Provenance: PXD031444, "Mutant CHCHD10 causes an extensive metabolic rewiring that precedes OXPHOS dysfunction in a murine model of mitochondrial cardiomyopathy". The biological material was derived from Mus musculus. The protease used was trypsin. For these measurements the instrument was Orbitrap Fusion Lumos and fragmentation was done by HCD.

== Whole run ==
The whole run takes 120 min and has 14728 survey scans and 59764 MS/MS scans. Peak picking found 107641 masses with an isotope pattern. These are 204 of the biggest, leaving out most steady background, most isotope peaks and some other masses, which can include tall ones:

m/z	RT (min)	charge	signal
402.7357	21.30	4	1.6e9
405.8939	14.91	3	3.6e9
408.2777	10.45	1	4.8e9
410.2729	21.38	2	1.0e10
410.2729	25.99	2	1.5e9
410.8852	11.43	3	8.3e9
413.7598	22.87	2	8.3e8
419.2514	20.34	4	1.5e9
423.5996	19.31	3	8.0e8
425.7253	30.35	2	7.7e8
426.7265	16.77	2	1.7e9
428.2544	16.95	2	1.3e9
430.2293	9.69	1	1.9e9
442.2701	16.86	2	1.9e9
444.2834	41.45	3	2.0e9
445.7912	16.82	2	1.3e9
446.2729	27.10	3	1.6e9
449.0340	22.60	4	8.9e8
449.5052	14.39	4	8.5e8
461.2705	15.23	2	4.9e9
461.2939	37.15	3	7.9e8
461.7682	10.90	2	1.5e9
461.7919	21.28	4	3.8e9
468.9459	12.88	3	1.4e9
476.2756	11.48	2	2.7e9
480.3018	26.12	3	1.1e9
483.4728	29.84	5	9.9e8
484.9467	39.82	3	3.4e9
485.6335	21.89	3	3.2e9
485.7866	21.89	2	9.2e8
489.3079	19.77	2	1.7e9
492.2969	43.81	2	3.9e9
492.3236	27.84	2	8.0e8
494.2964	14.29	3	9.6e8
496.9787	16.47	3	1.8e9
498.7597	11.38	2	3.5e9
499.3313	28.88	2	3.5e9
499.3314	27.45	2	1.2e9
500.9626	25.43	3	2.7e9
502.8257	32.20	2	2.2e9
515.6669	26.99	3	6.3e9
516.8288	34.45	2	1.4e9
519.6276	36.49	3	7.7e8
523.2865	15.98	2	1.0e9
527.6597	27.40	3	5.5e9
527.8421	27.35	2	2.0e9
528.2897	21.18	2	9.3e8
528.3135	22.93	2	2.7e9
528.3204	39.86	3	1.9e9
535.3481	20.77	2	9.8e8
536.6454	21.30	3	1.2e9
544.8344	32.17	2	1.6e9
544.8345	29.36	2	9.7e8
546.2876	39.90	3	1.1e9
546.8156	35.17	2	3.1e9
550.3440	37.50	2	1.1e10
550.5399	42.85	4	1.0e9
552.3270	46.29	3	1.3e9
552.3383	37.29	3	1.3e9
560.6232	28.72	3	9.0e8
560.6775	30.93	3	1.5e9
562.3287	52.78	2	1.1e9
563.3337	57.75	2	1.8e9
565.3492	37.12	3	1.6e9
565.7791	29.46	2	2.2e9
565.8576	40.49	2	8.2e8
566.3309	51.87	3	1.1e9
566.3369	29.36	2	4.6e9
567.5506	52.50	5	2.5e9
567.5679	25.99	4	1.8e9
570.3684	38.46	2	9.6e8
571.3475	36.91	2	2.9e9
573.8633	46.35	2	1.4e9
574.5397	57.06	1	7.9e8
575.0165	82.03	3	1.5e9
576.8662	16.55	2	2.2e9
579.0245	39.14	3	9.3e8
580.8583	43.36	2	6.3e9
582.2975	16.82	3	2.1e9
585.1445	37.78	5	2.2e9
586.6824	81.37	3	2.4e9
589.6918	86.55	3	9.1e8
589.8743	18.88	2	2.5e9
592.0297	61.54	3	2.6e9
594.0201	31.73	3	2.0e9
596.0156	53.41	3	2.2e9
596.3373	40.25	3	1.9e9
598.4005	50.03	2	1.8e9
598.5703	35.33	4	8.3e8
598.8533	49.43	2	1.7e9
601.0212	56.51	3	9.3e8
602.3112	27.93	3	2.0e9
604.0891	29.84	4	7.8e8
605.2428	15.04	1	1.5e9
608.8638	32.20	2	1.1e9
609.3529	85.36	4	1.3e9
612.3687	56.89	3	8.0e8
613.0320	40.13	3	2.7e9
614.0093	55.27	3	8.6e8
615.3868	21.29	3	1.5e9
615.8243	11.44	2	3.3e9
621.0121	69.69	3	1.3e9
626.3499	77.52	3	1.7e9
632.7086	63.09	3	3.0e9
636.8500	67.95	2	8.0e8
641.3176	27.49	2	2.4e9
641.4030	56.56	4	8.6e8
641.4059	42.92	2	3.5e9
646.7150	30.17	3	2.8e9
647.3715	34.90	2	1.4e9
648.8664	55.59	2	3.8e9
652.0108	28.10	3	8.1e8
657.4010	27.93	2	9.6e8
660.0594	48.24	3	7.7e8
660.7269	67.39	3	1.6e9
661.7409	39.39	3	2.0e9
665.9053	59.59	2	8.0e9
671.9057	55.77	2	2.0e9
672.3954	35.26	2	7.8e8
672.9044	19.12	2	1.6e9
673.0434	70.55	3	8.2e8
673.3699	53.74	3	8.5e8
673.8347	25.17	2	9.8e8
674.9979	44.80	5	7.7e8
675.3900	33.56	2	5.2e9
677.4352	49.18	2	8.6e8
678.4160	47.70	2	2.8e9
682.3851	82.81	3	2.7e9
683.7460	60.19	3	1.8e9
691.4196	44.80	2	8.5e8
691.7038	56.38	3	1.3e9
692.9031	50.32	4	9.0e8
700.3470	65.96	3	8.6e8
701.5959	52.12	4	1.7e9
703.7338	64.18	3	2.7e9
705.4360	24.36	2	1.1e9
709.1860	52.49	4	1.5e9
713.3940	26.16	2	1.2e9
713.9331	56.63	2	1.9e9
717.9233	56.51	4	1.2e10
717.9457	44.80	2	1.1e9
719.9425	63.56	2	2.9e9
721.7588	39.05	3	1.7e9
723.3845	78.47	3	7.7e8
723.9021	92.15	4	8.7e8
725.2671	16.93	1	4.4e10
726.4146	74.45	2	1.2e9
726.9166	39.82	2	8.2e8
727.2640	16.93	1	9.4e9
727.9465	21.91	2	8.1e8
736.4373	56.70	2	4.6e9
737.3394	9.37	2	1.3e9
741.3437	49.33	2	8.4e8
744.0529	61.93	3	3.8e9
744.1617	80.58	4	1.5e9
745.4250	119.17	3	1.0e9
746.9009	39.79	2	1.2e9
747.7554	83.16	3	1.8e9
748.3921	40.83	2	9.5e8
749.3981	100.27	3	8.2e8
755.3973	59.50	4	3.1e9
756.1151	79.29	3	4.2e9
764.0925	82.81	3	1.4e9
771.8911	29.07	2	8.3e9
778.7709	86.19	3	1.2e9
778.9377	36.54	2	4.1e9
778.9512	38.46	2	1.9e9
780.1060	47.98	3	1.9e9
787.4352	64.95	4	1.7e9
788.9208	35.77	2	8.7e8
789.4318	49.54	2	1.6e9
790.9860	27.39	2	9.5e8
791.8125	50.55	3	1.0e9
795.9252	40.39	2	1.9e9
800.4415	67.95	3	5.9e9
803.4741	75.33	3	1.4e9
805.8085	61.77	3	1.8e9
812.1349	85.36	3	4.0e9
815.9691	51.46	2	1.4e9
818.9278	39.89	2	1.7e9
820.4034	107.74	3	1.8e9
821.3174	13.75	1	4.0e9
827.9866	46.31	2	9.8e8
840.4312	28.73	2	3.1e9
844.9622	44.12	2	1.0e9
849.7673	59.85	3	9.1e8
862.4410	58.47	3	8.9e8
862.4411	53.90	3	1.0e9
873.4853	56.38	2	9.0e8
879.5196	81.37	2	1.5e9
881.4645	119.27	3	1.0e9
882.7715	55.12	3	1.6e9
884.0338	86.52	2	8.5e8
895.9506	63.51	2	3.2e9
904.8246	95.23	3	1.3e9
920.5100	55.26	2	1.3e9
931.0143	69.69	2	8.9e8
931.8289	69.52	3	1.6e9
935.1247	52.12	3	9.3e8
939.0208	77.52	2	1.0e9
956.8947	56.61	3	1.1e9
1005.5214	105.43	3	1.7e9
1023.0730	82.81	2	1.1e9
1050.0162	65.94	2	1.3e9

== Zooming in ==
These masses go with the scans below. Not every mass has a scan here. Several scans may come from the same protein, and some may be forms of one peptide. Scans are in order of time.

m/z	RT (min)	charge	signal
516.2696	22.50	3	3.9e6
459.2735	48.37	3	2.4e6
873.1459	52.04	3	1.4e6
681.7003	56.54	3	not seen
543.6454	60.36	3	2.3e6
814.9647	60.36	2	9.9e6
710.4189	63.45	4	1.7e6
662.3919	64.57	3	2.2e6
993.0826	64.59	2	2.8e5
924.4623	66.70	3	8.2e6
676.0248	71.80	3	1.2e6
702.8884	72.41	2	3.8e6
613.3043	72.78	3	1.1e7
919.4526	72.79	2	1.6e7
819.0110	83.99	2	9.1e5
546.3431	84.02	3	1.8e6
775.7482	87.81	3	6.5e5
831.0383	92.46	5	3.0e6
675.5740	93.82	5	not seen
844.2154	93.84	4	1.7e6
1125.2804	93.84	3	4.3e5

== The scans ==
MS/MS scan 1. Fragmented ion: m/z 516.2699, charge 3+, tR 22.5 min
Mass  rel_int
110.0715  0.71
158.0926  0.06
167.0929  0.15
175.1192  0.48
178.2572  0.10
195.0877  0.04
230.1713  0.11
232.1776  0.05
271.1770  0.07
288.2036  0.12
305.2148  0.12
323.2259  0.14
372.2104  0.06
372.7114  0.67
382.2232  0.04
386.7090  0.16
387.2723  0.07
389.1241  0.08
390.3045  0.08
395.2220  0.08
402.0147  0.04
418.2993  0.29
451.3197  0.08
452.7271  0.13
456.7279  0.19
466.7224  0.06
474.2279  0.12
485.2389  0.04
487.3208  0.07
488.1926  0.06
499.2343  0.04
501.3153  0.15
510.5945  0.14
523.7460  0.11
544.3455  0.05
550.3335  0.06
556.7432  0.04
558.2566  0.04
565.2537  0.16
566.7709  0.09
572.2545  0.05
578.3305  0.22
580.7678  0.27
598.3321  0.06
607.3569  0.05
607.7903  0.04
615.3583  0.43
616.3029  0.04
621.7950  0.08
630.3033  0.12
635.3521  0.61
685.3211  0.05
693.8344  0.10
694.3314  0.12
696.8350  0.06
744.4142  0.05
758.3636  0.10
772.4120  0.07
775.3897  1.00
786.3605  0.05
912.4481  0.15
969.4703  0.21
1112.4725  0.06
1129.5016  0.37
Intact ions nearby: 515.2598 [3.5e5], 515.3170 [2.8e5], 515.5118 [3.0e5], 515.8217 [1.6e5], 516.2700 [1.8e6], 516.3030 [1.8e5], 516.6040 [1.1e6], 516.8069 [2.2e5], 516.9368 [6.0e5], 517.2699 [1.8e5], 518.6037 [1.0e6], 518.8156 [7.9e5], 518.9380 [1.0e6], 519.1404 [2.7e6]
Proposed peptides: {"[+304.2071]-LC[+57.0215]GHC[+57.0215]NNVIR": 0.99}
Source protein: LIM domain-binding protein 3 (Ldb3, Q9JKS4)
Fragment annotation: 110.0715 (H immonium), 158.0926 (y1-NH3), 167.0929 (internal-GH-CO), 175.1192 (y1), 195.0877 (internal-GH), 271.1770 (y2-NH3), 288.2036 (y2), 305.2148 (whole tag), 386.7090 (b4++), 387.2723 (y3), 389.1241 (internal-C[+57.0215]NN), 390.3045 (a1), 418.2993 (b1), 456.7279 (y7++), 466.7224 (b5++), 485.2389 (y8++), 488.1926 (internal-C[+57.0215]NNV), 501.3153 (y4), 510.5945 (precursor-NH3+++), 523.7460 (b6++), 550.3335 (a2), 556.7432 (y9-NH3++), 565.2537 (y9++), 572.2545 (b7-NH3++), 578.3305 (b2), 580.7678 (b7++), 598.3321 (y5-NH3), 607.3569 (a3), 615.3583 (y5), 621.7950 (b8-NH3++), 630.3033 (b8++), 635.3521 (b3), 744.4142 (a4), 758.3636 (y6-NH3), 772.4120 (b4), 775.3897 (y6), 912.4481 (y7), 969.4703 (y8), 1112.4725 (y9-NH3), 1129.5016 (y9)

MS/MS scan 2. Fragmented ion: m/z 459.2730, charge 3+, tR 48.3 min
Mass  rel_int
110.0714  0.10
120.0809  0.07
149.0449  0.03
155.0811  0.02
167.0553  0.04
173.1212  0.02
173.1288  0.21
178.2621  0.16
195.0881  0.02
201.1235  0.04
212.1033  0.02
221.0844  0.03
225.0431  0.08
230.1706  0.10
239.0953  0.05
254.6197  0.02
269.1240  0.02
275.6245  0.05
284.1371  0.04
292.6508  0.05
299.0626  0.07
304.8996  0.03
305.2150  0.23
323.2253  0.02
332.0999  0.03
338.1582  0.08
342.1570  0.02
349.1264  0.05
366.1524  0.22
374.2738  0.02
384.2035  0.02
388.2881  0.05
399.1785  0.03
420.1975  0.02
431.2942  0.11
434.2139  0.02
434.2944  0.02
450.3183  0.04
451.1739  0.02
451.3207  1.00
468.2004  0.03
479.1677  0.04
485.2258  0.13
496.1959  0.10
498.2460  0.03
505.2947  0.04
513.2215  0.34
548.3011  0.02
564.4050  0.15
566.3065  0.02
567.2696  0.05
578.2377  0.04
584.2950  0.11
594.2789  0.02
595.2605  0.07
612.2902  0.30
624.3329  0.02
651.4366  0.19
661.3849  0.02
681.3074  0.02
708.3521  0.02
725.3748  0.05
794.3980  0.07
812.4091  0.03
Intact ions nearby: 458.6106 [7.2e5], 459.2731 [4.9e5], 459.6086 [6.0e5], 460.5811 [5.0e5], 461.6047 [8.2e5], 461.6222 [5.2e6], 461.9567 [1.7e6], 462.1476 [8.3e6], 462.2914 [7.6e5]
Proposed peptides: {"NGGHFVISIK[+304.2071]": 0.99}
Source protein: rRNA 2'-O-methyltransferase fibrillarin (Fbl, P35550)
Fragment annotation: 110.0714 (H immonium), 120.0809 (F immonium), 173.1288 (internal-IS-CO), 195.0881 (internal-GH), 201.1235 (internal-IS), 305.2150 (whole tag), 338.1582 (a4), 342.1570 (internal-GHF), 349.1264 (b4-NH3), 366.1524 (b4), 384.2035 (internal-HFV), 399.1785 (internal-GGHF), 434.2944 (y1-NH3), 451.3207 (y1), 485.2258 (a5), 496.1959 (b5-NH3), 513.2215 (b5), 564.4050 (y2), 584.2950 (a6), 594.2789 (b6-H2O), 595.2605 (b6-NH3), 612.2902 (b6), 651.4366 (y3), 708.3521 (b7-NH3), 725.3748 (b7), 794.3980 (b8-H2O), 812.4091 (b8)

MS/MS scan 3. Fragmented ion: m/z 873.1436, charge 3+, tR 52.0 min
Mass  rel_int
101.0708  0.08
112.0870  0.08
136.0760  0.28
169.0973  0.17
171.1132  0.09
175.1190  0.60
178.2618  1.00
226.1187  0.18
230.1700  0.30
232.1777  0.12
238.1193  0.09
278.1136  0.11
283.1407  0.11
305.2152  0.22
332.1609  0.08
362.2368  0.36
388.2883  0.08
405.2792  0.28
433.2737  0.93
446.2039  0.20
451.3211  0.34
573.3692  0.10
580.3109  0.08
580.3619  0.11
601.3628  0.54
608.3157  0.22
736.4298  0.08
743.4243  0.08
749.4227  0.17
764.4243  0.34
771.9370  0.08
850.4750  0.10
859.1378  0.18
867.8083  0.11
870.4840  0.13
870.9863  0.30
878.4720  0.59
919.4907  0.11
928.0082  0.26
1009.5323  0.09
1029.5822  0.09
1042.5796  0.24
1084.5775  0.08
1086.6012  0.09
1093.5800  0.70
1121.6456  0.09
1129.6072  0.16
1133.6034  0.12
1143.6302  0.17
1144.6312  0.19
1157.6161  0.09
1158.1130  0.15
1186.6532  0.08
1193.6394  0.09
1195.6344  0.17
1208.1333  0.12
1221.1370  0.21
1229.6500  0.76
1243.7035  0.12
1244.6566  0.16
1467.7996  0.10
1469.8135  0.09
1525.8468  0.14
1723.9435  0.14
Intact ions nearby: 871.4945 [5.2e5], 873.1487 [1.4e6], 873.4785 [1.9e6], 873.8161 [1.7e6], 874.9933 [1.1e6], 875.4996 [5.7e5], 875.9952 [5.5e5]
Proposed peptides: {"[+304.2071]-GAPAYNPTGPQVTPLAR[+14.0157]GTFQR": 0.40}
Source protein: LIM domain-binding protein 3 (Ldb3, Q9JKS4), if the peptide is right
Fragment annotation: 101.0708 (Q immonium), 112.0870 (R-NH3 immonium), 136.0760 (Y immonium), 175.1190 (y1), 283.1407 (internal-GPQ), 305.2152 (whole tag), 332.1609 (internal-PAY), 362.2368 (b1), 405.2792 (a2), 433.2737 (b2), 446.2039 (internal-PAYN), 573.3692 (a4), 580.3109 (internal-PTGPQV), 601.3628 (b4), 608.3157 (y5), 736.4298 (a5), 764.4243 (b5), 850.4750 (a6), 870.4840 (y16++), 878.4720 (b6), 1042.5796 (y9-NH3), 1133.6034 (b9), 1143.6302 (y10-NH3), 1144.6312 (y10-NH3 isotope), 1158.1130 (b20++), 1467.7996 (y13-NH3)

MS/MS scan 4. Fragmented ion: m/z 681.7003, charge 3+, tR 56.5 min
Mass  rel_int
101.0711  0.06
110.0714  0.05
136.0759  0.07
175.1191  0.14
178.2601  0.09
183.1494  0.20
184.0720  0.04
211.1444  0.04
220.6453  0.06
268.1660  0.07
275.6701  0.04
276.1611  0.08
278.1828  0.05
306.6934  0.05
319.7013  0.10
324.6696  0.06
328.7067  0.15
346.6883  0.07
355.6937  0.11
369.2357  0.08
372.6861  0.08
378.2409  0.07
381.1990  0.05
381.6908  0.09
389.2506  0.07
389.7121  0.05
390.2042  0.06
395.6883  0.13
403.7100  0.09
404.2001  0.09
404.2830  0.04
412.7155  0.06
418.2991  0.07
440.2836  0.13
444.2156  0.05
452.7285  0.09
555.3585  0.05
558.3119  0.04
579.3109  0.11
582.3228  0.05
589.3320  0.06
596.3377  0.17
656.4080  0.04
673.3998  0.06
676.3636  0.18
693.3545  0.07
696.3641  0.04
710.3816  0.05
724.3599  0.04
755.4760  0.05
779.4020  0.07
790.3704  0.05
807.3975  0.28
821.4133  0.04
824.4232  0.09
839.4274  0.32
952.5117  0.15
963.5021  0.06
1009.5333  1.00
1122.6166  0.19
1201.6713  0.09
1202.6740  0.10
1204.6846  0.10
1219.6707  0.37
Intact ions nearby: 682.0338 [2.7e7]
Proposed peptides: {"[+304.2071]-QYNNPIGLYSAETLR": 0.99}
Source protein: LIM domain-binding protein 3 (Ldb3, Q9JKS4)
Fragment annotation: 101.0711 (Q immonium), 136.0759 (Y immonium), 175.1191 (y1), 183.1494 (internal-PI-CO), 211.1444 (internal-PI), 268.1660 (internal-PIG), 389.2506 (y3), 579.3109 (b2-NH3), 589.3320 (y5), 596.3377 (b2), 676.3636 (y6), 693.3545 (b3-NH3), 710.3816 (b3), 807.3975 (b4-NH3), 821.4133 (y7-H2O), 824.4232 (b4), 839.4274 (y7), 952.5117 (y8), 1009.5333 (y9), 1122.6166 (y10), 1219.6707 (y11)

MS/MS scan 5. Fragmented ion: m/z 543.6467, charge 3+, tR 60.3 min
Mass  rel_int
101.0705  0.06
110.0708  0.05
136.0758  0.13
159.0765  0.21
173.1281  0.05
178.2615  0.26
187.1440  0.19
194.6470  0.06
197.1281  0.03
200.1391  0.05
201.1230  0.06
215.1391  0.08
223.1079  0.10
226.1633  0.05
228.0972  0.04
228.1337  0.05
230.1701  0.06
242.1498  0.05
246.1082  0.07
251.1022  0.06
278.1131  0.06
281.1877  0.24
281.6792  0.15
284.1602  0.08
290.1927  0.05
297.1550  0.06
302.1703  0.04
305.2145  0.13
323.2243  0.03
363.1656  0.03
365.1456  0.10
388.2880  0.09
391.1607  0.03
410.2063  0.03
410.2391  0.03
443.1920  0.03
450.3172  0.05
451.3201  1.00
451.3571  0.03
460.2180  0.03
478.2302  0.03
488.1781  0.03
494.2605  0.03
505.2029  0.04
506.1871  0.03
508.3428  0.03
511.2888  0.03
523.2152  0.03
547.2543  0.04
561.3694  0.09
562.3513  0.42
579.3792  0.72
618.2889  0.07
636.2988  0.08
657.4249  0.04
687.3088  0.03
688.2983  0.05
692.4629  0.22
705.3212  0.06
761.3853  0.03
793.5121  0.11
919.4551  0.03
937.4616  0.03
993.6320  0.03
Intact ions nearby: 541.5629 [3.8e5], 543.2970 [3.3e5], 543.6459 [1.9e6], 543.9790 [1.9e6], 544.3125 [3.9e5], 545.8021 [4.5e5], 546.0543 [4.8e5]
Proposed peptides: {"SASYNLSLTLQK[+304.2071]": 0.99}
Source protein: LIM domain-binding protein 3 (Ldb3, Q9JKS4)
Fragment annotation: 101.0705 (Q immonium), 136.0758 (Y immonium), 159.0765 (b2), 173.1281 (internal-LS-CO), 187.1440 (internal-LT-CO), 197.1281 (internal-LT-H2O), 200.1391 (internal-NL-CO), 201.1230 (internal-LS), 215.1391 (internal-LT), 223.1079 (internal-SY-CO), 226.1633 (y1++), 228.0972 (b3-H2O), 228.1337 (internal-NL), 242.1498 (internal-LQ), 246.1082 (b3), 251.1022 (internal-SY), 278.1131 (internal-YN), 281.6792 (y2-NH3++), 284.1602 (internal-SLT-H2O), 290.1927 (y2++), 302.1703 (internal-SLT), 305.2145 (whole tag), 365.1456 (internal-SYN), 391.1607 (b4-H2O), 451.3201 (y1), 478.2302 (internal-SYNL), 505.2029 (b5-H2O), 506.1871 (b5-NH3), 523.2152 (b5), 561.3694 (y2-H2O), 562.3513 (y2-NH3), 579.3792 (y2), 618.2889 (b6-H2O), 636.2988 (b6), 692.4629 (y3), 705.3212 (b7-H2O), 793.5121 (y4), 919.4551 (b9-H2O), 937.4616 (b9), 993.6320 (y6)

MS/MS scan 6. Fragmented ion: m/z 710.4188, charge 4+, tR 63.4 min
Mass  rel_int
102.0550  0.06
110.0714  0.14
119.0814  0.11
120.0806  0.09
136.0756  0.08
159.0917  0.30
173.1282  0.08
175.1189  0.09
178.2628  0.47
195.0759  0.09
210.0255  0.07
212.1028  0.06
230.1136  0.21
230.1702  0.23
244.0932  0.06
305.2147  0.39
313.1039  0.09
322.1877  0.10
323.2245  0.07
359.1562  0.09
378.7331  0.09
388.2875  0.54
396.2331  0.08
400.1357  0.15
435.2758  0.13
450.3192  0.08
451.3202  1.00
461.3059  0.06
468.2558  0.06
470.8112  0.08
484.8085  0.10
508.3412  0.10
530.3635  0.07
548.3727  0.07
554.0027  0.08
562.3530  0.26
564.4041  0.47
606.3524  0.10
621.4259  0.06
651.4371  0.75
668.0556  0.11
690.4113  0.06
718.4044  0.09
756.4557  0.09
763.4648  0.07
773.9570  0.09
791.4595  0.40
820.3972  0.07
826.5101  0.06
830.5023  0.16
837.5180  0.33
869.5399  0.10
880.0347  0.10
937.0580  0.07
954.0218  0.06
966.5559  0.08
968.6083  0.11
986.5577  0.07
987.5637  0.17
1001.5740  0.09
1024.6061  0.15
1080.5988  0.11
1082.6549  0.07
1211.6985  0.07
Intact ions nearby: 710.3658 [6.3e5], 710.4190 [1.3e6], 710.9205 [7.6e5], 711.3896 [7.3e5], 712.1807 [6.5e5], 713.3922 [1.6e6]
Proposed peptides: {"TQEK[+304.2071]PPK[+304.2071]ELVNEWSLK[+304.2071]": 0.99}
Source protein: Charged multivesicular body protein 3 (Chmp3, Q9CQ10)
Fragment annotation: 102.0550 (E immonium), 159.0917 (W immonium), 212.1028 (b2-H2O), 230.1136 (b2), 244.0932 (internal-NE), 305.2147 (whole tag), 359.1562 (b3), 396.2331 (b4++), 451.3202 (y1), 530.3635 (internal-K[+304.2071]P), 554.0027 (b9+++), 562.3530 (internal-EK[+304.2071]), 564.4041 (y2), 651.4371 (y3), 668.0556 (b12+++), 690.4113 (internal-QEK[+304.2071]), 756.4557 (internal-EK[+304.2071]PP), 763.4648 (a4), 773.9570 (b8++), 791.4595 (b4), 830.5023 (b9++), 837.5180 (y4), 869.5399 (internal-PPK[+304.2071]EL), 880.0347 (b10++), 937.0580 (b11++), 966.5559 (y5), 968.6083 (internal-PPK[+304.2071]ELV), 1001.5740 (b12++), 1024.6061 (y12++), 1080.5988 (y6)

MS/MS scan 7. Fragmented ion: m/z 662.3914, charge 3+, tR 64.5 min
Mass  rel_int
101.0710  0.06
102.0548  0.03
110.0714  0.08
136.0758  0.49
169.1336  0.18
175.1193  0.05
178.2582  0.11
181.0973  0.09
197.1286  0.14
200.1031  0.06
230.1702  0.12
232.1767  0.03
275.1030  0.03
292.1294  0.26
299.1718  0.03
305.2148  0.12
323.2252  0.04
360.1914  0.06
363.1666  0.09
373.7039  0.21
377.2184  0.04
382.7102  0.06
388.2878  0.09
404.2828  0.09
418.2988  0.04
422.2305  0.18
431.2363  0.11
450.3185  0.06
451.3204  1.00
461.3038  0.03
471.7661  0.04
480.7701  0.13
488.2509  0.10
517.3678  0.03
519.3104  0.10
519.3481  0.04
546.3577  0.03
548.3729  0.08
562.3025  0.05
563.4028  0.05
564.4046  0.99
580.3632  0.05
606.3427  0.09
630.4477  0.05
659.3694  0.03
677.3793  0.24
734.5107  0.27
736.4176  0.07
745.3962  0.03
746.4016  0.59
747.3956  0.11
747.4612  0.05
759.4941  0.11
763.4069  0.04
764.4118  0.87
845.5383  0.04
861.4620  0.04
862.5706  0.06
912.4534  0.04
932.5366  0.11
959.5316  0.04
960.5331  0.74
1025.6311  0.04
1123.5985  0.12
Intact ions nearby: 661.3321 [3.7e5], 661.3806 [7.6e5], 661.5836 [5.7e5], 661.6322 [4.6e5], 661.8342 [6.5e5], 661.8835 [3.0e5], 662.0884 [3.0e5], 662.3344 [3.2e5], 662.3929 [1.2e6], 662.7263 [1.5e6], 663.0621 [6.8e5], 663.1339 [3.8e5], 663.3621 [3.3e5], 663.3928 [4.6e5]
Proposed peptides: {"[+304.2071]-VDSASPVYQAVIK[+304.2071]": 0.99}
Source protein: LIM domain-binding protein 3 (Ldb3, Q9JKS4)
Fragment annotation: 101.0710 (Q immonium), 136.0758 (Y immonium), 169.1336 (internal-PV-CO), 197.1286 (internal-PV), 200.1031 (internal-QA), 292.1294 (internal-YQ), 299.1718 (internal-QAV), 305.2148 (whole tag), 360.1914 (internal-PVY), 363.1666 (internal-YQA), 404.2828 (b1), 451.3204 (y1), 488.2509 (internal-PVYQ), 519.3104 (b2), 564.4046 (y2), 606.3427 (b3), 659.3694 (b4-H2O), 677.3793 (b4), 734.5107 (y4), 736.4176 (a5), 746.4016 (b5-H2O), 764.4118 (b5), 845.5383 (y5-NH3), 861.4620 (b6), 862.5706 (y5), 932.5366 (a7), 960.5331 (b7), 1025.6311 (y6), 1123.5985 (b8)

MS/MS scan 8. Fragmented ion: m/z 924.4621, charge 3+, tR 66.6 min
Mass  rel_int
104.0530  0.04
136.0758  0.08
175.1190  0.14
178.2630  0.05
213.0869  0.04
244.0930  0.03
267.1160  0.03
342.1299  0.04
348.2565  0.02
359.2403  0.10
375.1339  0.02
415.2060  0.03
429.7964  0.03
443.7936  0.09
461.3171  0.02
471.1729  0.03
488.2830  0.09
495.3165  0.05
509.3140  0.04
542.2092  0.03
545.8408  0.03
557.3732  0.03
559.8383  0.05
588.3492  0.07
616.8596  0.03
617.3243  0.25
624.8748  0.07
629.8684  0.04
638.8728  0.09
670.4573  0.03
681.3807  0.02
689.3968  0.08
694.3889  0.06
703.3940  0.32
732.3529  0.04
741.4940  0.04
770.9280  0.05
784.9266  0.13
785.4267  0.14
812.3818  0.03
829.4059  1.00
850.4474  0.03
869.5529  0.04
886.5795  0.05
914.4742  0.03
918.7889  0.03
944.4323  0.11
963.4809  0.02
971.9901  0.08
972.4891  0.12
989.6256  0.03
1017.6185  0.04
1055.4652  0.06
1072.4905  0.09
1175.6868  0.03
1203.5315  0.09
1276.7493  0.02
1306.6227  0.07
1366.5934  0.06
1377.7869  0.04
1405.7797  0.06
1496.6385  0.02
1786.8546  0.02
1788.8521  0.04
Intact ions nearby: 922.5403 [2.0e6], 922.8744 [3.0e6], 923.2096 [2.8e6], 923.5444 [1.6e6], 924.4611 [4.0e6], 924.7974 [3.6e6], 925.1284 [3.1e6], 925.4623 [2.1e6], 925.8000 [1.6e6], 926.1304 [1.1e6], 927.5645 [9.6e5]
Proposed peptides: {"[+304.2071]-RILAQMTGTEYMQDPDEEALR": 0.99}
Source protein: LIM domain-binding protein 3 (Ldb3, Q9JKS4)
Fragment annotation: 104.0530 (M immonium), 136.0758 (Y immonium), 175.1190 (y1), 213.0869 (internal-DP), 244.0930 (internal-QD), 342.1299 (internal-PDE), 359.2403 (y3), 375.1339 (internal-MQD), 415.2060 (y7++), 443.7936 (b5++), 461.3171 (b1), 471.1729 (internal-PDEE), 488.2830 (y4), 509.3140 (b6++), 542.2092 (internal-PDEEA), 557.3732 (b2-NH3), 559.8383 (b7++), 588.3492 (b8++), 617.3243 (y5), 629.8684 (b9-H2O++), 638.8728 (b9++), 670.4573 (b3-NH3), 694.3889 (b10-H2O++), 703.3940 (b10++), 732.3529 (y6), 741.4940 (b4-NH3), 784.9266 (b11++), 785.4267 (b11++ isotope), 812.3818 (y7-NH3), 829.4059 (y7), 850.4474 (b12++), 869.5529 (b5-NH3), 886.5795 (b5), 914.4742 (b13++), 918.7889 (precursor-NH3+++), 944.4323 (y8), 963.4809 (b14-NH3++), 971.9901 (b14++), 972.4891 (b14++ isotope), 989.6256 (a6), 1017.6185 (b6), 1055.4652 (y9-NH3), 1072.4905 (y9), 1175.6868 (b8), 1203.5315 (y10), 1366.5934 (y11), 1377.7869 (a10), 1405.7797 (b10)

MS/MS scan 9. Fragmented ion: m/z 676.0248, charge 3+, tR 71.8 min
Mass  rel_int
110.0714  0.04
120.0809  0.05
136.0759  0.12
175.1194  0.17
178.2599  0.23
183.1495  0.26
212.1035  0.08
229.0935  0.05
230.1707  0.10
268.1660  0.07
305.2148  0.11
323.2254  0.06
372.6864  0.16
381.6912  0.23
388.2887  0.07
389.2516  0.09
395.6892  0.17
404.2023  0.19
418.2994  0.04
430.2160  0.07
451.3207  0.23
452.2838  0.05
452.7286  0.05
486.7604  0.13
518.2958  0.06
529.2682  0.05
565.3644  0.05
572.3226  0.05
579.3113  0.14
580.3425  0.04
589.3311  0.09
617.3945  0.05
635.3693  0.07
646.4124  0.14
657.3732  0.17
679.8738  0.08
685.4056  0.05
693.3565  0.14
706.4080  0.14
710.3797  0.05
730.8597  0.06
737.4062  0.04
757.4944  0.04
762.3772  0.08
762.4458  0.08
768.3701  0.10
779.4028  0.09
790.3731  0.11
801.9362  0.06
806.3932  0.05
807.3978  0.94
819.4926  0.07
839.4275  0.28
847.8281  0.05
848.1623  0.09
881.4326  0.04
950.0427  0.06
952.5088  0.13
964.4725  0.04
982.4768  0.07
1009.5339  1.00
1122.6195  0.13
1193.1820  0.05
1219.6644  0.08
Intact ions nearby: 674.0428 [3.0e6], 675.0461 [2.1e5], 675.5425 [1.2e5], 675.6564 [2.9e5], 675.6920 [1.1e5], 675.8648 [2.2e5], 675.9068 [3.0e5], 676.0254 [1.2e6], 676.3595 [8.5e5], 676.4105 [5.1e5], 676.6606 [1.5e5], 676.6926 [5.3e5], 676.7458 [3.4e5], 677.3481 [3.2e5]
Compared with scan 4, this peptide measures about 17.03 Da lighter. Recurring here: that scan's y1, y3, y5, y7, y8, y9, y10 and y11. Shifted by that mass: scan 4's b2 to 579.3113, b3 to 693.3565, b4 to 807.3978.
Proposed peptides: {"[+304.2071]-Q[-17.0265]YNNPIGLYSAETLR": 0.60, "[+304.2071]-QYNN[-17.0265]PIGLYSAETLR": 0.10, "[+304.2071]-QYN[-17.0265]NPIGLYSAETLR": 0.05}
These differ only in where the modification sits.
Source protein: LIM domain-binding protein 3 (Ldb3, Q9JKS4), if the peptide is right
Fragment annotation for the first candidate: 136.0759 (Y immonium), 175.1194 (y1), 212.1035 (internal-NP), 229.0935 (internal-NN), 268.1660 (internal-PIG), 305.2148 (whole tag), 389.2516 (y3), 518.2958 (y4), 579.3113 (b2), 589.3311 (y5), 693.3565 (b3), 779.4028 (a4), 790.3731 (b4-NH3), 807.3978 (b4), 839.4275 (y7), 952.5088 (y8), 1009.5339 (y9), 1122.6195 (y10), 1219.6644 (y11)

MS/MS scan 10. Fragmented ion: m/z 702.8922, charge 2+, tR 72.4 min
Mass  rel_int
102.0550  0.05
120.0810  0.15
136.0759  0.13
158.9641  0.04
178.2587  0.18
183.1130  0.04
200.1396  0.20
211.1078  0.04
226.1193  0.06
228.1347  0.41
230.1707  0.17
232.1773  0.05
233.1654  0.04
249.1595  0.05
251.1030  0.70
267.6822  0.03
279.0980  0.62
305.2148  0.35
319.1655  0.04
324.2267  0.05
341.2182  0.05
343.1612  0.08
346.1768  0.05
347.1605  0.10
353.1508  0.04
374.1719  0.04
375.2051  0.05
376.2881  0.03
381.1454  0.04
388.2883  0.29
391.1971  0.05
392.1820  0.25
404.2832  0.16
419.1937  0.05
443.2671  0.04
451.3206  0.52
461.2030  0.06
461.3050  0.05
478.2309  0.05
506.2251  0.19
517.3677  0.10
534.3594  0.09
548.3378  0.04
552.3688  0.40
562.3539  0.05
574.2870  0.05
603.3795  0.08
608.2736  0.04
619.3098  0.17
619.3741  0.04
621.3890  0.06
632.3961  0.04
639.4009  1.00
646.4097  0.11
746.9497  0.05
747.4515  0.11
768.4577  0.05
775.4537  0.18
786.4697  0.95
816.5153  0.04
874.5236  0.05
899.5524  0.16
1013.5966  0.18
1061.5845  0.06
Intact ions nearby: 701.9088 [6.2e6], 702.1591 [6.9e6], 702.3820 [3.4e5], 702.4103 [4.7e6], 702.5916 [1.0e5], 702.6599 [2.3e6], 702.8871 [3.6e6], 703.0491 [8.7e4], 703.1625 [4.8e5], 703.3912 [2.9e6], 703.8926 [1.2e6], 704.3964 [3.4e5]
Proposed peptides: {"DYINLFSTK[+304.2071]": 0.99}
Source protein: LIM domain-binding protein 3 (Ldb3, Q9JKS4)
Fragment annotation: 120.0810 (F immonium), 136.0759 (Y immonium), 200.1396 (internal-IN-CO), 228.1347 (internal-IN), 251.1030 (a2), 279.0980 (b2), 305.2148 (whole tag), 341.2182 (internal-INL), 374.1719 (b3-H2O), 375.2051 (internal-NLF), 391.1971 (internal-YIN), 392.1820 (b3), 451.3206 (y1), 478.2309 (a4), 506.2251 (b4), 534.3594 (y2-H2O), 552.3688 (y2), 619.3098 (b5), 621.3890 (y3-H2O), 639.4009 (y3), 768.4577 (y4-H2O), 786.4697 (y4), 899.5524 (y5), 1013.5966 (y6)

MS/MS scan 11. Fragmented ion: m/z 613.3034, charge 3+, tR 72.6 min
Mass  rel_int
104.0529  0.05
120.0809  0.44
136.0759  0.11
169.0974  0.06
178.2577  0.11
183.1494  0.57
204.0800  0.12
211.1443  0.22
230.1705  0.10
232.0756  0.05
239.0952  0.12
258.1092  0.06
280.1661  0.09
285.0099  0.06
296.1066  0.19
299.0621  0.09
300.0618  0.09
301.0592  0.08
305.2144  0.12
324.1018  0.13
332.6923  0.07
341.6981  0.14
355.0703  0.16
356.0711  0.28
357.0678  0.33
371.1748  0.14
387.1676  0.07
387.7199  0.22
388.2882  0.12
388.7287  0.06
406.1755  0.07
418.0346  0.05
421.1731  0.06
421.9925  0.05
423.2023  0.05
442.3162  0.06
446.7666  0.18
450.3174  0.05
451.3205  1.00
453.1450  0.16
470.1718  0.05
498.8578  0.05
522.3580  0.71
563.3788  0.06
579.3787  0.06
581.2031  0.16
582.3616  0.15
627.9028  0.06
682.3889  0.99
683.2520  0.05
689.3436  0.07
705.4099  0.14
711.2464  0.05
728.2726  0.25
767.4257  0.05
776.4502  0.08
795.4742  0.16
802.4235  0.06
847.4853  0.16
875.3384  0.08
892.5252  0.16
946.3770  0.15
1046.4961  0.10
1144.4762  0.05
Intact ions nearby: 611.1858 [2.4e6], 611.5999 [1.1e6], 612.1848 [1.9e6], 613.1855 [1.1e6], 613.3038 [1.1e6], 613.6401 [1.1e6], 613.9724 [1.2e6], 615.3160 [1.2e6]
Proposed peptides: {"C[+57.0215]YEQFFAPIC[+57.0215]AK[+304.2071]": 0.99}
Source protein: LIM domain-binding protein 3 (Ldb3, Q9JKS4)
Fragment annotation: 120.0809 (F immonium), 136.0759 (Y immonium), 169.0974 (internal-AP), 183.1494 (internal-PI-CO), 204.0800 (internal-C[+57.0215]A-CO), 211.1443 (internal-PI), 232.0756 (internal-C[+57.0215]A), 258.1092 (internal-EQ), 296.1066 (a2), 305.2144 (whole tag), 324.1018 (b2), 341.6981 (y3++), 371.1748 (internal-PIC[+57.0215]), 421.1731 (internal-YEQ), 423.2023 (internal-QFF), 446.7666 (y5++), 451.3205 (y1), 453.1450 (b3), 522.3580 (y2), 581.2031 (b4), 682.3889 (y3), 711.2464 (b5-NH3), 728.2726 (b5), 795.4742 (y4), 875.3384 (b6), 892.5252 (y5), 946.3770 (b7)

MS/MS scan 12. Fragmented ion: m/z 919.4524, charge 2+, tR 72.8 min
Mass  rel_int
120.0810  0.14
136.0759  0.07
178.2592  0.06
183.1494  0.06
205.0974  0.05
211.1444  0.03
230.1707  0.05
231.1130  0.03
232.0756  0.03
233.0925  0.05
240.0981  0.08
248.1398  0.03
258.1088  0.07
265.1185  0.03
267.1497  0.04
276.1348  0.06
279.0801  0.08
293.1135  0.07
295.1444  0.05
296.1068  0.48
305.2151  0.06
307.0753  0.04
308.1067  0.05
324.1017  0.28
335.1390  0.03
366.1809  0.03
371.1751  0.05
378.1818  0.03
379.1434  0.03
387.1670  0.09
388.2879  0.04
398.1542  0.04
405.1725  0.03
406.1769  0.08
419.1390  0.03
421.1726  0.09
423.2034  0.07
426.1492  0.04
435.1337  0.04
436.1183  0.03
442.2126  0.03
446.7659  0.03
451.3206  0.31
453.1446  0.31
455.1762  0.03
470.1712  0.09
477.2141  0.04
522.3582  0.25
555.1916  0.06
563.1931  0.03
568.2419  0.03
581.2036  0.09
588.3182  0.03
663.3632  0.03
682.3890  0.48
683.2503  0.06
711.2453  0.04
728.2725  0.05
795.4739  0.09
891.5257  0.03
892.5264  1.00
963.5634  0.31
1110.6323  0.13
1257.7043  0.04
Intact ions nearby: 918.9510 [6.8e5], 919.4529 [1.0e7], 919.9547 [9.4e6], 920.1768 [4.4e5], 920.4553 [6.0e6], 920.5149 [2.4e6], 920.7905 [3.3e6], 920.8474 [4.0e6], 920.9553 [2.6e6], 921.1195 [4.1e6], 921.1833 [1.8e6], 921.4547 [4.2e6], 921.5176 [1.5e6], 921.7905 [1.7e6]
The same neutral mass as scan 11, in a different charge state and at about the same time. The peaks in common include that scan's b3, b4, b5, y1, y2, y3, y4 and y5.
Proposed peptides: {"C[+57.0215]YEQFFAPIC[+57.0215]AK[+304.2071]": 0.99}
Source protein: LIM domain-binding protein 3 (Ldb3, Q9JKS4)
Fragment annotation: 120.0810 (F immonium), 136.0759 (Y immonium), 183.1494 (internal-PI-CO), 211.1444 (internal-PI), 232.0756 (internal-C[+57.0215]A), 240.0981 (internal-EQ-H2O), 248.1398 (internal-QF-CO), 258.1088 (internal-EQ), 265.1185 (internal-YE-CO), 267.1497 (internal-FF-CO), 276.1348 (internal-QF), 293.1135 (internal-YE), 295.1444 (internal-FF), 296.1068 (a2), 305.2151 (whole tag), 324.1017 (b2), 366.1809 (internal-FFA), 371.1751 (internal-PIC[+57.0215]), 421.1726 (internal-YEQ), 423.2034 (internal-QFF), 435.1337 (b3-H2O), 442.2126 (internal-APIC[+57.0215]), 451.3206 (y1), 453.1446 (b3), 522.3582 (y2), 563.1931 (b4-H2O), 568.2419 (internal-YEQF), 581.2036 (b4), 682.3890 (y3), 711.2453 (b5-NH3), 728.2725 (b5), 795.4739 (y4), 892.5264 (y5), 963.5634 (y6), 1110.6323 (y7), 1257.7043 (y8)

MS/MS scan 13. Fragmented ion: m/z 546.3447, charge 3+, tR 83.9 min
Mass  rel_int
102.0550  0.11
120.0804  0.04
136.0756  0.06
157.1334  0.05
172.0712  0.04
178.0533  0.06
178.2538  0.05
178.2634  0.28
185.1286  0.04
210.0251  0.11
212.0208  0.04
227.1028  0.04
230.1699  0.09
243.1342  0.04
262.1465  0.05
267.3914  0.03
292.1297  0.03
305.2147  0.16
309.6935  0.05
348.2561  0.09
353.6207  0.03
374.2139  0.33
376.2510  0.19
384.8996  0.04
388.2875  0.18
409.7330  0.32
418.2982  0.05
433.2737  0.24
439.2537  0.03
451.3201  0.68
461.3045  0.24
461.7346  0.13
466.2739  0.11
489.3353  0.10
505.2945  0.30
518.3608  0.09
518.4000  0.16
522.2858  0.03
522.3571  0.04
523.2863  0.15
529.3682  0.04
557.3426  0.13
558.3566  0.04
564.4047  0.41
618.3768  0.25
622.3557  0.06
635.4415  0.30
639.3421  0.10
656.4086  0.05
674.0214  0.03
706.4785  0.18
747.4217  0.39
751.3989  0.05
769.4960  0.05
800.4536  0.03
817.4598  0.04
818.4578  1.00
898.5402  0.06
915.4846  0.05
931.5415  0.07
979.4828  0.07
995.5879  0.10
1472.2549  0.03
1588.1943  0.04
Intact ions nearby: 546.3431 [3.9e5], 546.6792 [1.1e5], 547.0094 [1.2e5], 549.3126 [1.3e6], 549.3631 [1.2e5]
Proposed peptides: {"[+304.2071]-AEIEALAALK[+304.2071]": 0.99}
Source protein: Kinesin-like protein KIF1C (Kif1c, O35071)
Fragment annotation: 102.0550 (E immonium), 157.1334 (internal-AL-CO), 185.1286 (internal-AL), 243.1342 (internal-EI), 305.2147 (whole tag), 348.2561 (a1), 376.2510 (b1), 451.3201 (y1), 505.2945 (b2), 558.3566 (y8-NH3++), 564.4047 (y2), 618.3768 (b3), 635.4415 (y3), 706.4785 (y4), 747.4217 (b4), 800.4536 (b5-H2O), 818.4578 (b5), 931.5415 (b6)

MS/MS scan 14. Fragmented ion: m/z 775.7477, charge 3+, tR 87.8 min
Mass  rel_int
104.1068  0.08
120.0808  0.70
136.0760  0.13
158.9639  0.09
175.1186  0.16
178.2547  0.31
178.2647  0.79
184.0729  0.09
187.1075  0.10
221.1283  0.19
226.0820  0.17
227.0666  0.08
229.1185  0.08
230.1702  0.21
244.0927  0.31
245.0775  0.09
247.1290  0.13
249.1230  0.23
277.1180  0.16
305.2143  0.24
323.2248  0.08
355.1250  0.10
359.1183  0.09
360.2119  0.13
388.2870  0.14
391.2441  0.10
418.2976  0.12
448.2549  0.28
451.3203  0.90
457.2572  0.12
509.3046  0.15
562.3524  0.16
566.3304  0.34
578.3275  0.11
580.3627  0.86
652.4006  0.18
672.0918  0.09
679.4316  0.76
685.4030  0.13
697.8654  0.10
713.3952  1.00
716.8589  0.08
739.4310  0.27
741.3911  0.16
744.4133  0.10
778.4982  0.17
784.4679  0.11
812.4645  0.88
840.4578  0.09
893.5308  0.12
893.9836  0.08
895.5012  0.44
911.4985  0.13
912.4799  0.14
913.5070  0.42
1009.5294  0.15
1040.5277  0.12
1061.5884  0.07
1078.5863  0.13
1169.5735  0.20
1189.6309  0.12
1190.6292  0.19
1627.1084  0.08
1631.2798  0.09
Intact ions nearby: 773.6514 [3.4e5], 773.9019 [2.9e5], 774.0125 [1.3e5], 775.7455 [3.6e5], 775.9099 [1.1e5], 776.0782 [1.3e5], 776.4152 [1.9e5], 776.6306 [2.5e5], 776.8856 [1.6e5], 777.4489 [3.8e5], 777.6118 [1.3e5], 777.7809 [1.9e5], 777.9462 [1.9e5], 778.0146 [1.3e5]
Proposed peptides: {"[+304.2071]-GFGFVTFENEDVVEK[+304.2071]": 0.99}
Source protein: RNA-binding protein Musashi homolog 2 (Msi2, Q920Q6)
Fragment annotation: 120.0808 (F immonium), 221.1283 (internal-TF-CO), 226.0820 (internal-EN-H2O), 227.0666 (internal-ED-H2O), 229.1185 (internal-VE), 244.0927 (internal-EN), 245.0775 (internal-ED), 249.1230 (internal-TF), 277.1180 (internal-FE), 305.2143 (whole tag), 359.1183 (internal-NED), 451.3203 (y1), 509.3046 (b2), 562.3524 (y2-H2O), 566.3304 (b3), 580.3627 (y2), 679.4316 (y3), 685.4030 (a4), 697.8654 (y9-H2O++), 713.3952 (b4), 778.4982 (y4), 784.4679 (a5), 812.4645 (b5), 893.5308 (y5), 895.5012 (b6-H2O), 913.5070 (b6), 1189.6309 (b8)

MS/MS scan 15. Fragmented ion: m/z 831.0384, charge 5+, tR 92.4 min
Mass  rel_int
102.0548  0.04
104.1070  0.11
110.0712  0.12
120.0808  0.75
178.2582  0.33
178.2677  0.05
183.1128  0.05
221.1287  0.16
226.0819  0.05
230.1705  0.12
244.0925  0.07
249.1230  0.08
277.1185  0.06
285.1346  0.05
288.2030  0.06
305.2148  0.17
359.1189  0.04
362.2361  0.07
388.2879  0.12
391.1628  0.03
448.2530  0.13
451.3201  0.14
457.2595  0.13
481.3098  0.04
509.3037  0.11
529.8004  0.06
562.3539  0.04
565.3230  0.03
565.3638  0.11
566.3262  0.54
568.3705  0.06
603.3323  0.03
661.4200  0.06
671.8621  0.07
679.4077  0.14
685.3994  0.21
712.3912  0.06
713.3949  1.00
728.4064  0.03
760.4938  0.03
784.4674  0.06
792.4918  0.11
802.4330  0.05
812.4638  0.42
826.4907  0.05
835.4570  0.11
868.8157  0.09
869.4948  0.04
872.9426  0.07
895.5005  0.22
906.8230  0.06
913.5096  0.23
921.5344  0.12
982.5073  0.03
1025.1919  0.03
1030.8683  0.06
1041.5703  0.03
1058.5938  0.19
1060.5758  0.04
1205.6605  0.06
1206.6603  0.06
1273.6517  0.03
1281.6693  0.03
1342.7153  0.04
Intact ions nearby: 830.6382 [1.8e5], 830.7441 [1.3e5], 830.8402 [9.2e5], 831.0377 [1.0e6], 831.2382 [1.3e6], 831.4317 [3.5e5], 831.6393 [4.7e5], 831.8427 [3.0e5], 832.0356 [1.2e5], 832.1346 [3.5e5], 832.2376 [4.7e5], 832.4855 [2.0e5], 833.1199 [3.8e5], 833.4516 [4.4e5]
Proposed peptides: {"[+304.2071]-GFGFVTFENEDVVEK[+304.2071]VC[+57.0215]EIHFHEINNK[+304.2071] via the M+1 peak": 0.95}
Source protein: RNA-binding protein Musashi homolog 2 (Msi2, Q920Q6)
Fragment annotation: 102.0548 (E immonium), 110.0712 (H immonium), 120.0808 (F immonium), 221.1287 (internal-TF-CO), 226.0819 (internal-EN-H2O), 244.0925 (internal-EN), 249.1230 (internal-TF), 277.1185 (internal-FE), 285.1346 (internal-HF), 305.2148 (whole tag), 359.1189 (internal-NED), 362.2361 (b1), 391.1628 (internal-FEN), 451.3201 (y1), 481.3098 (a2), 509.3037 (b2), 529.8004 (y6++), 562.3539 (internal-EK[+304.2071]), 565.3638 (y2), 566.3262 (b3), 603.3323 (y7++), 661.4200 (internal-VEK[+304.2071]), 671.8621 (y8++), 679.4077 (y3), 685.3994 (a4), 713.3949 (b4), 728.4064 (y9++), 760.4938 (internal-VVEK[+304.2071]), 784.4674 (a5), 792.4918 (y4), 802.4330 (y14+++), 812.4638 (b5), 835.4570 (y15+++), 872.9426 (y11++), 895.5005 (b6-H2O), 906.8230 (y17+++), 913.5096 (b6), 921.5344 (y5), 982.5073 (b20+++), 1030.8683 (y20+++), 1041.5703 (y6-NH3), 1058.5938 (y6), 1060.5758 (b7), 1205.6605 (y7), 1206.6603 (y7 isotope), 1342.7153 (y8)

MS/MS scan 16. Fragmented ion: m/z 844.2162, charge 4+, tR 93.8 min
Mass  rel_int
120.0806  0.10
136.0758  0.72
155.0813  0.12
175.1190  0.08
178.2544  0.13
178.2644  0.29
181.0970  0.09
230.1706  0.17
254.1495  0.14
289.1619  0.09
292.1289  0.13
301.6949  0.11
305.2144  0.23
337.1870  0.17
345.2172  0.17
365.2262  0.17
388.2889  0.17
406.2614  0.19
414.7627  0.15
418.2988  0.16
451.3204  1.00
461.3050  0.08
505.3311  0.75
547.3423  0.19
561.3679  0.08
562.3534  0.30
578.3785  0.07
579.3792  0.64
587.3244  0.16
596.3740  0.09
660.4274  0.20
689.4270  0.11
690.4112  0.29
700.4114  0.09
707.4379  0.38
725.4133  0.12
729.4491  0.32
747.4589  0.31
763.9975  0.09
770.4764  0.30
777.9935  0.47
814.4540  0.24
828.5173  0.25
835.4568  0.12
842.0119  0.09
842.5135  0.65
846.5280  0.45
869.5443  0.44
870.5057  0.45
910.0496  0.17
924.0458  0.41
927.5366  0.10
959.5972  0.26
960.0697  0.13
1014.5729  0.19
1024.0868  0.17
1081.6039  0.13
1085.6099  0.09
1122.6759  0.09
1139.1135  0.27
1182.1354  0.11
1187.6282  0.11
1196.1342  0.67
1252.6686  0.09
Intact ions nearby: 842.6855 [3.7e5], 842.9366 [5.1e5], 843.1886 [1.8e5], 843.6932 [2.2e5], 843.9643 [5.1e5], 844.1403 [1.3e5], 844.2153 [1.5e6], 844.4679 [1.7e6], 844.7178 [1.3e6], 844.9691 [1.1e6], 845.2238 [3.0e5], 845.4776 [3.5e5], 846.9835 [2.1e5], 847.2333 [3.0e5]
Proposed peptides: {"[+304.2071]-LELSVLYK[+304.2071]EYAEDDNIYQQK[+304.2071]": 0.99}
Source protein: Ubiquitin thioesterase OTUB1 (Otub1, Q7TQI3)
Fragment annotation: 136.0758 (Y immonium), 292.1289 (internal-YQ), 305.2144 (whole tag), 418.2988 (b1), 451.3204 (y1), 547.3423 (b2), 561.3679 (y2-H2O), 562.3534 (y2-NH3), 579.3792 (y2), 596.3740 (internal-YK[+304.2071]), 660.4274 (b3), 689.4270 (y3-H2O), 690.4112 (y3-NH3), 707.4379 (y3), 725.4133 (internal-YK[+304.2071]E), 729.4491 (b4-H2O), 747.4589 (b4), 777.9935 (b8++), 828.5173 (b5-H2O), 842.5135 (b9++), 846.5280 (b5), 870.5057 (y4), 924.0458 (b10++), 1024.0868 (b12++), 1081.6039 (b13++), 1122.6759 (b7), 1139.1135 (b14++), 1187.6282 (b15-NH3++), 1196.1342 (b15++), 1252.6686 (b16++)
Apparently also in the isolation window: [+304.2071]-TVPPAVPGVTFLSGGQSEEEASLNLNAINR (4+), giving 175.1190 (y1), 289.1619 (y2), 505.3311 (b2), 587.3244 (y5), 700.4114 (y6), 770.4764 (b5), 814.4540 (y7), 869.5443 (b6), 927.5366 (y8), 1014.5729 (y9), 1085.6099 (y10)

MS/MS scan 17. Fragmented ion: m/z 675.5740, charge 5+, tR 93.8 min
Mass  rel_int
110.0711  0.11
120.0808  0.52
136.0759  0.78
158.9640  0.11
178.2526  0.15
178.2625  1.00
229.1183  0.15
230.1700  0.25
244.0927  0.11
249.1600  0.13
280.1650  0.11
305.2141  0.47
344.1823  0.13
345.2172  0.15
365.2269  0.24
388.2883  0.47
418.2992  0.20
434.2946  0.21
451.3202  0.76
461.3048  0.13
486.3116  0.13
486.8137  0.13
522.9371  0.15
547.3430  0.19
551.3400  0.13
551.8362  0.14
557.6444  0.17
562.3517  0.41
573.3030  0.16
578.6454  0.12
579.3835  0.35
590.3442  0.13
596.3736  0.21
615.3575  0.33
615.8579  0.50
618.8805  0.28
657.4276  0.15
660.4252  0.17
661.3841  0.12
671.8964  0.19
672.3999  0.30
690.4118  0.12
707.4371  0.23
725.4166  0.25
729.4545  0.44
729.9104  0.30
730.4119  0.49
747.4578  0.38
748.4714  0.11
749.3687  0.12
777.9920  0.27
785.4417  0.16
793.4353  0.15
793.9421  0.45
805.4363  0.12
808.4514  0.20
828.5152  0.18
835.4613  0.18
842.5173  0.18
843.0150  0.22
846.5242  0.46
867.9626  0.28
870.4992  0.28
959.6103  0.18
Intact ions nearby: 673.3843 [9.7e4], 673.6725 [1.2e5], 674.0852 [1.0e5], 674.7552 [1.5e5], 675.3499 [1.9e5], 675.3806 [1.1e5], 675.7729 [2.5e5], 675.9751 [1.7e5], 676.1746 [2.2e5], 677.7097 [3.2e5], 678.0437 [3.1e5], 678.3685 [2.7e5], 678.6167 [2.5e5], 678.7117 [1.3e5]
The same neutral mass as scan 16, at another charge and at about the same time. Recurring here: that scan's b4, b5, b8++, b9++, y1, y2, y3 and y4.
Proposed peptides: {"[+304.2071]-LELSVLYK[+304.2071]EYAEDDNIYQQK[+304.2071]": 0.99}
Source protein: Ubiquitin thioesterase OTUB1 (Otub1, Q7TQI3)
Fragment annotation: 136.0759 (Y immonium), 305.2141 (whole tag), 418.2992 (b1), 434.2946 (y1-NH3), 451.3202 (y1), 547.3430 (b2), 562.3517 (y2-NH3), 579.3835 (y2), 660.4252 (b3), 690.4118 (y3-NH3), 707.4371 (y3), 725.4166 (internal-YK[+304.2071]E), 729.4545 (b4-H2O), 747.4578 (b4), 777.9920 (b8++), 828.5152 (b5-H2O), 842.5173 (b9++), 843.0150 (b9++ isotope), 846.5242 (b5), 870.4992 (y4), 959.6103 (b6)

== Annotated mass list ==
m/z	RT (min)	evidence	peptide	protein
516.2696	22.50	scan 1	[+304.2071]-LC[+57.0215]GHC[+57.0215]NNVIR	Ldb3
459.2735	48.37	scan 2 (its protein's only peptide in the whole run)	NGGHFVISIK[+304.2071]	Fbl (rests on one peptide)
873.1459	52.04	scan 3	[+304.2071]-GAPAYNPTGPQVTPLAR[+14.0157]GTFQR (only a guess)	Ldb3, if the peptide is right
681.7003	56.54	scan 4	[+304.2071]-QYNNPIGLYSAETLR	Ldb3
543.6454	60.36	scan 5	SASYNLSLTLQK[+304.2071]	Ldb3
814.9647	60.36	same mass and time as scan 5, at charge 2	SASYNLSLTLQK[+304.2071]	Ldb3
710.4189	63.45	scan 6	TQEK[+304.2071]PPK[+304.2071]ELVNEWSLK[+304.2071]	Chmp3
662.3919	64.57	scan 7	[+304.2071]-VDSASPVYQAVIK[+304.2071]	Ldb3
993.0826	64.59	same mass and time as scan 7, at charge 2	[+304.2071]-VDSASPVYQAVIK[+304.2071]	Ldb3
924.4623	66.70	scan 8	[+304.2071]-RILAQMTGTEYMQDPDEEALR	Ldb3
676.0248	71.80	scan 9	[+304.2071]-Q[-17.0265]YNNPIGLYSAETLR (uncertain)	Ldb3, if the peptide is right
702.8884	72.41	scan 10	DYINLFSTK[+304.2071]	Ldb3
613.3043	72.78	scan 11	C[+57.0215]YEQFFAPIC[+57.0215]AK[+304.2071]	Ldb3
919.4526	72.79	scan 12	C[+57.0215]YEQFFAPIC[+57.0215]AK[+304.2071]	Ldb3
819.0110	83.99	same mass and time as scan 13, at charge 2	[+304.2071]-AEIEALAALK[+304.2071]	Kif1c
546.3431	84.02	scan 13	[+304.2071]-AEIEALAALK[+304.2071]	Kif1c
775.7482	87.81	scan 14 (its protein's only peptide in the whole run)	[+304.2071]-GFGFVTFENEDVVEK[+304.2071]	Msi2 (rests on one peptide)
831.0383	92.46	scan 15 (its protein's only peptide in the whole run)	[+304.2071]-GFGFVTFENEDVVEK[+304.2071]VC[+57.0215]EIHFHEINNK[+304.2071] via the M+1 peak	Msi2 (rests on one peptide)
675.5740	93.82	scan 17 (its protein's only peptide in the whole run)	[+304.2071]-LELSVLYK[+304.2071]EYAEDDNIYQQK[+304.2071]	Otub1 (rests on one peptide)
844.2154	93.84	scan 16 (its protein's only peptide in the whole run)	[+304.2071]-LELSVLYK[+304.2071]EYAEDDNIYQQK[+304.2071]	Otub1 (rests on one peptide)
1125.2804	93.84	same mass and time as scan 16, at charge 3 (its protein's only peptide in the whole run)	[+304.2071]-LELSVLYK[+304.2071]EYAEDDNIYQQK[+304.2071]	Otub1 (rests on one peptide)

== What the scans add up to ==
- Scans 1, 4, 5, 7, 8, 10, 11 and 12: 7 peptides of LIM domain-binding protein 3 (Ldb3, Q9JKS4). These scans cover residues 71-82, 191-205, 236-248, 273-293, 546-555, 597-608 and 656-664 of its 723 residues. Scans 3 and 9 may belong here too.
- Scans 14 and 15: 2 peptides of RNA-binding protein Musashi homolog 2 (Msi2, Q920Q6). These scans cover residues 152-178 of its 346 residues.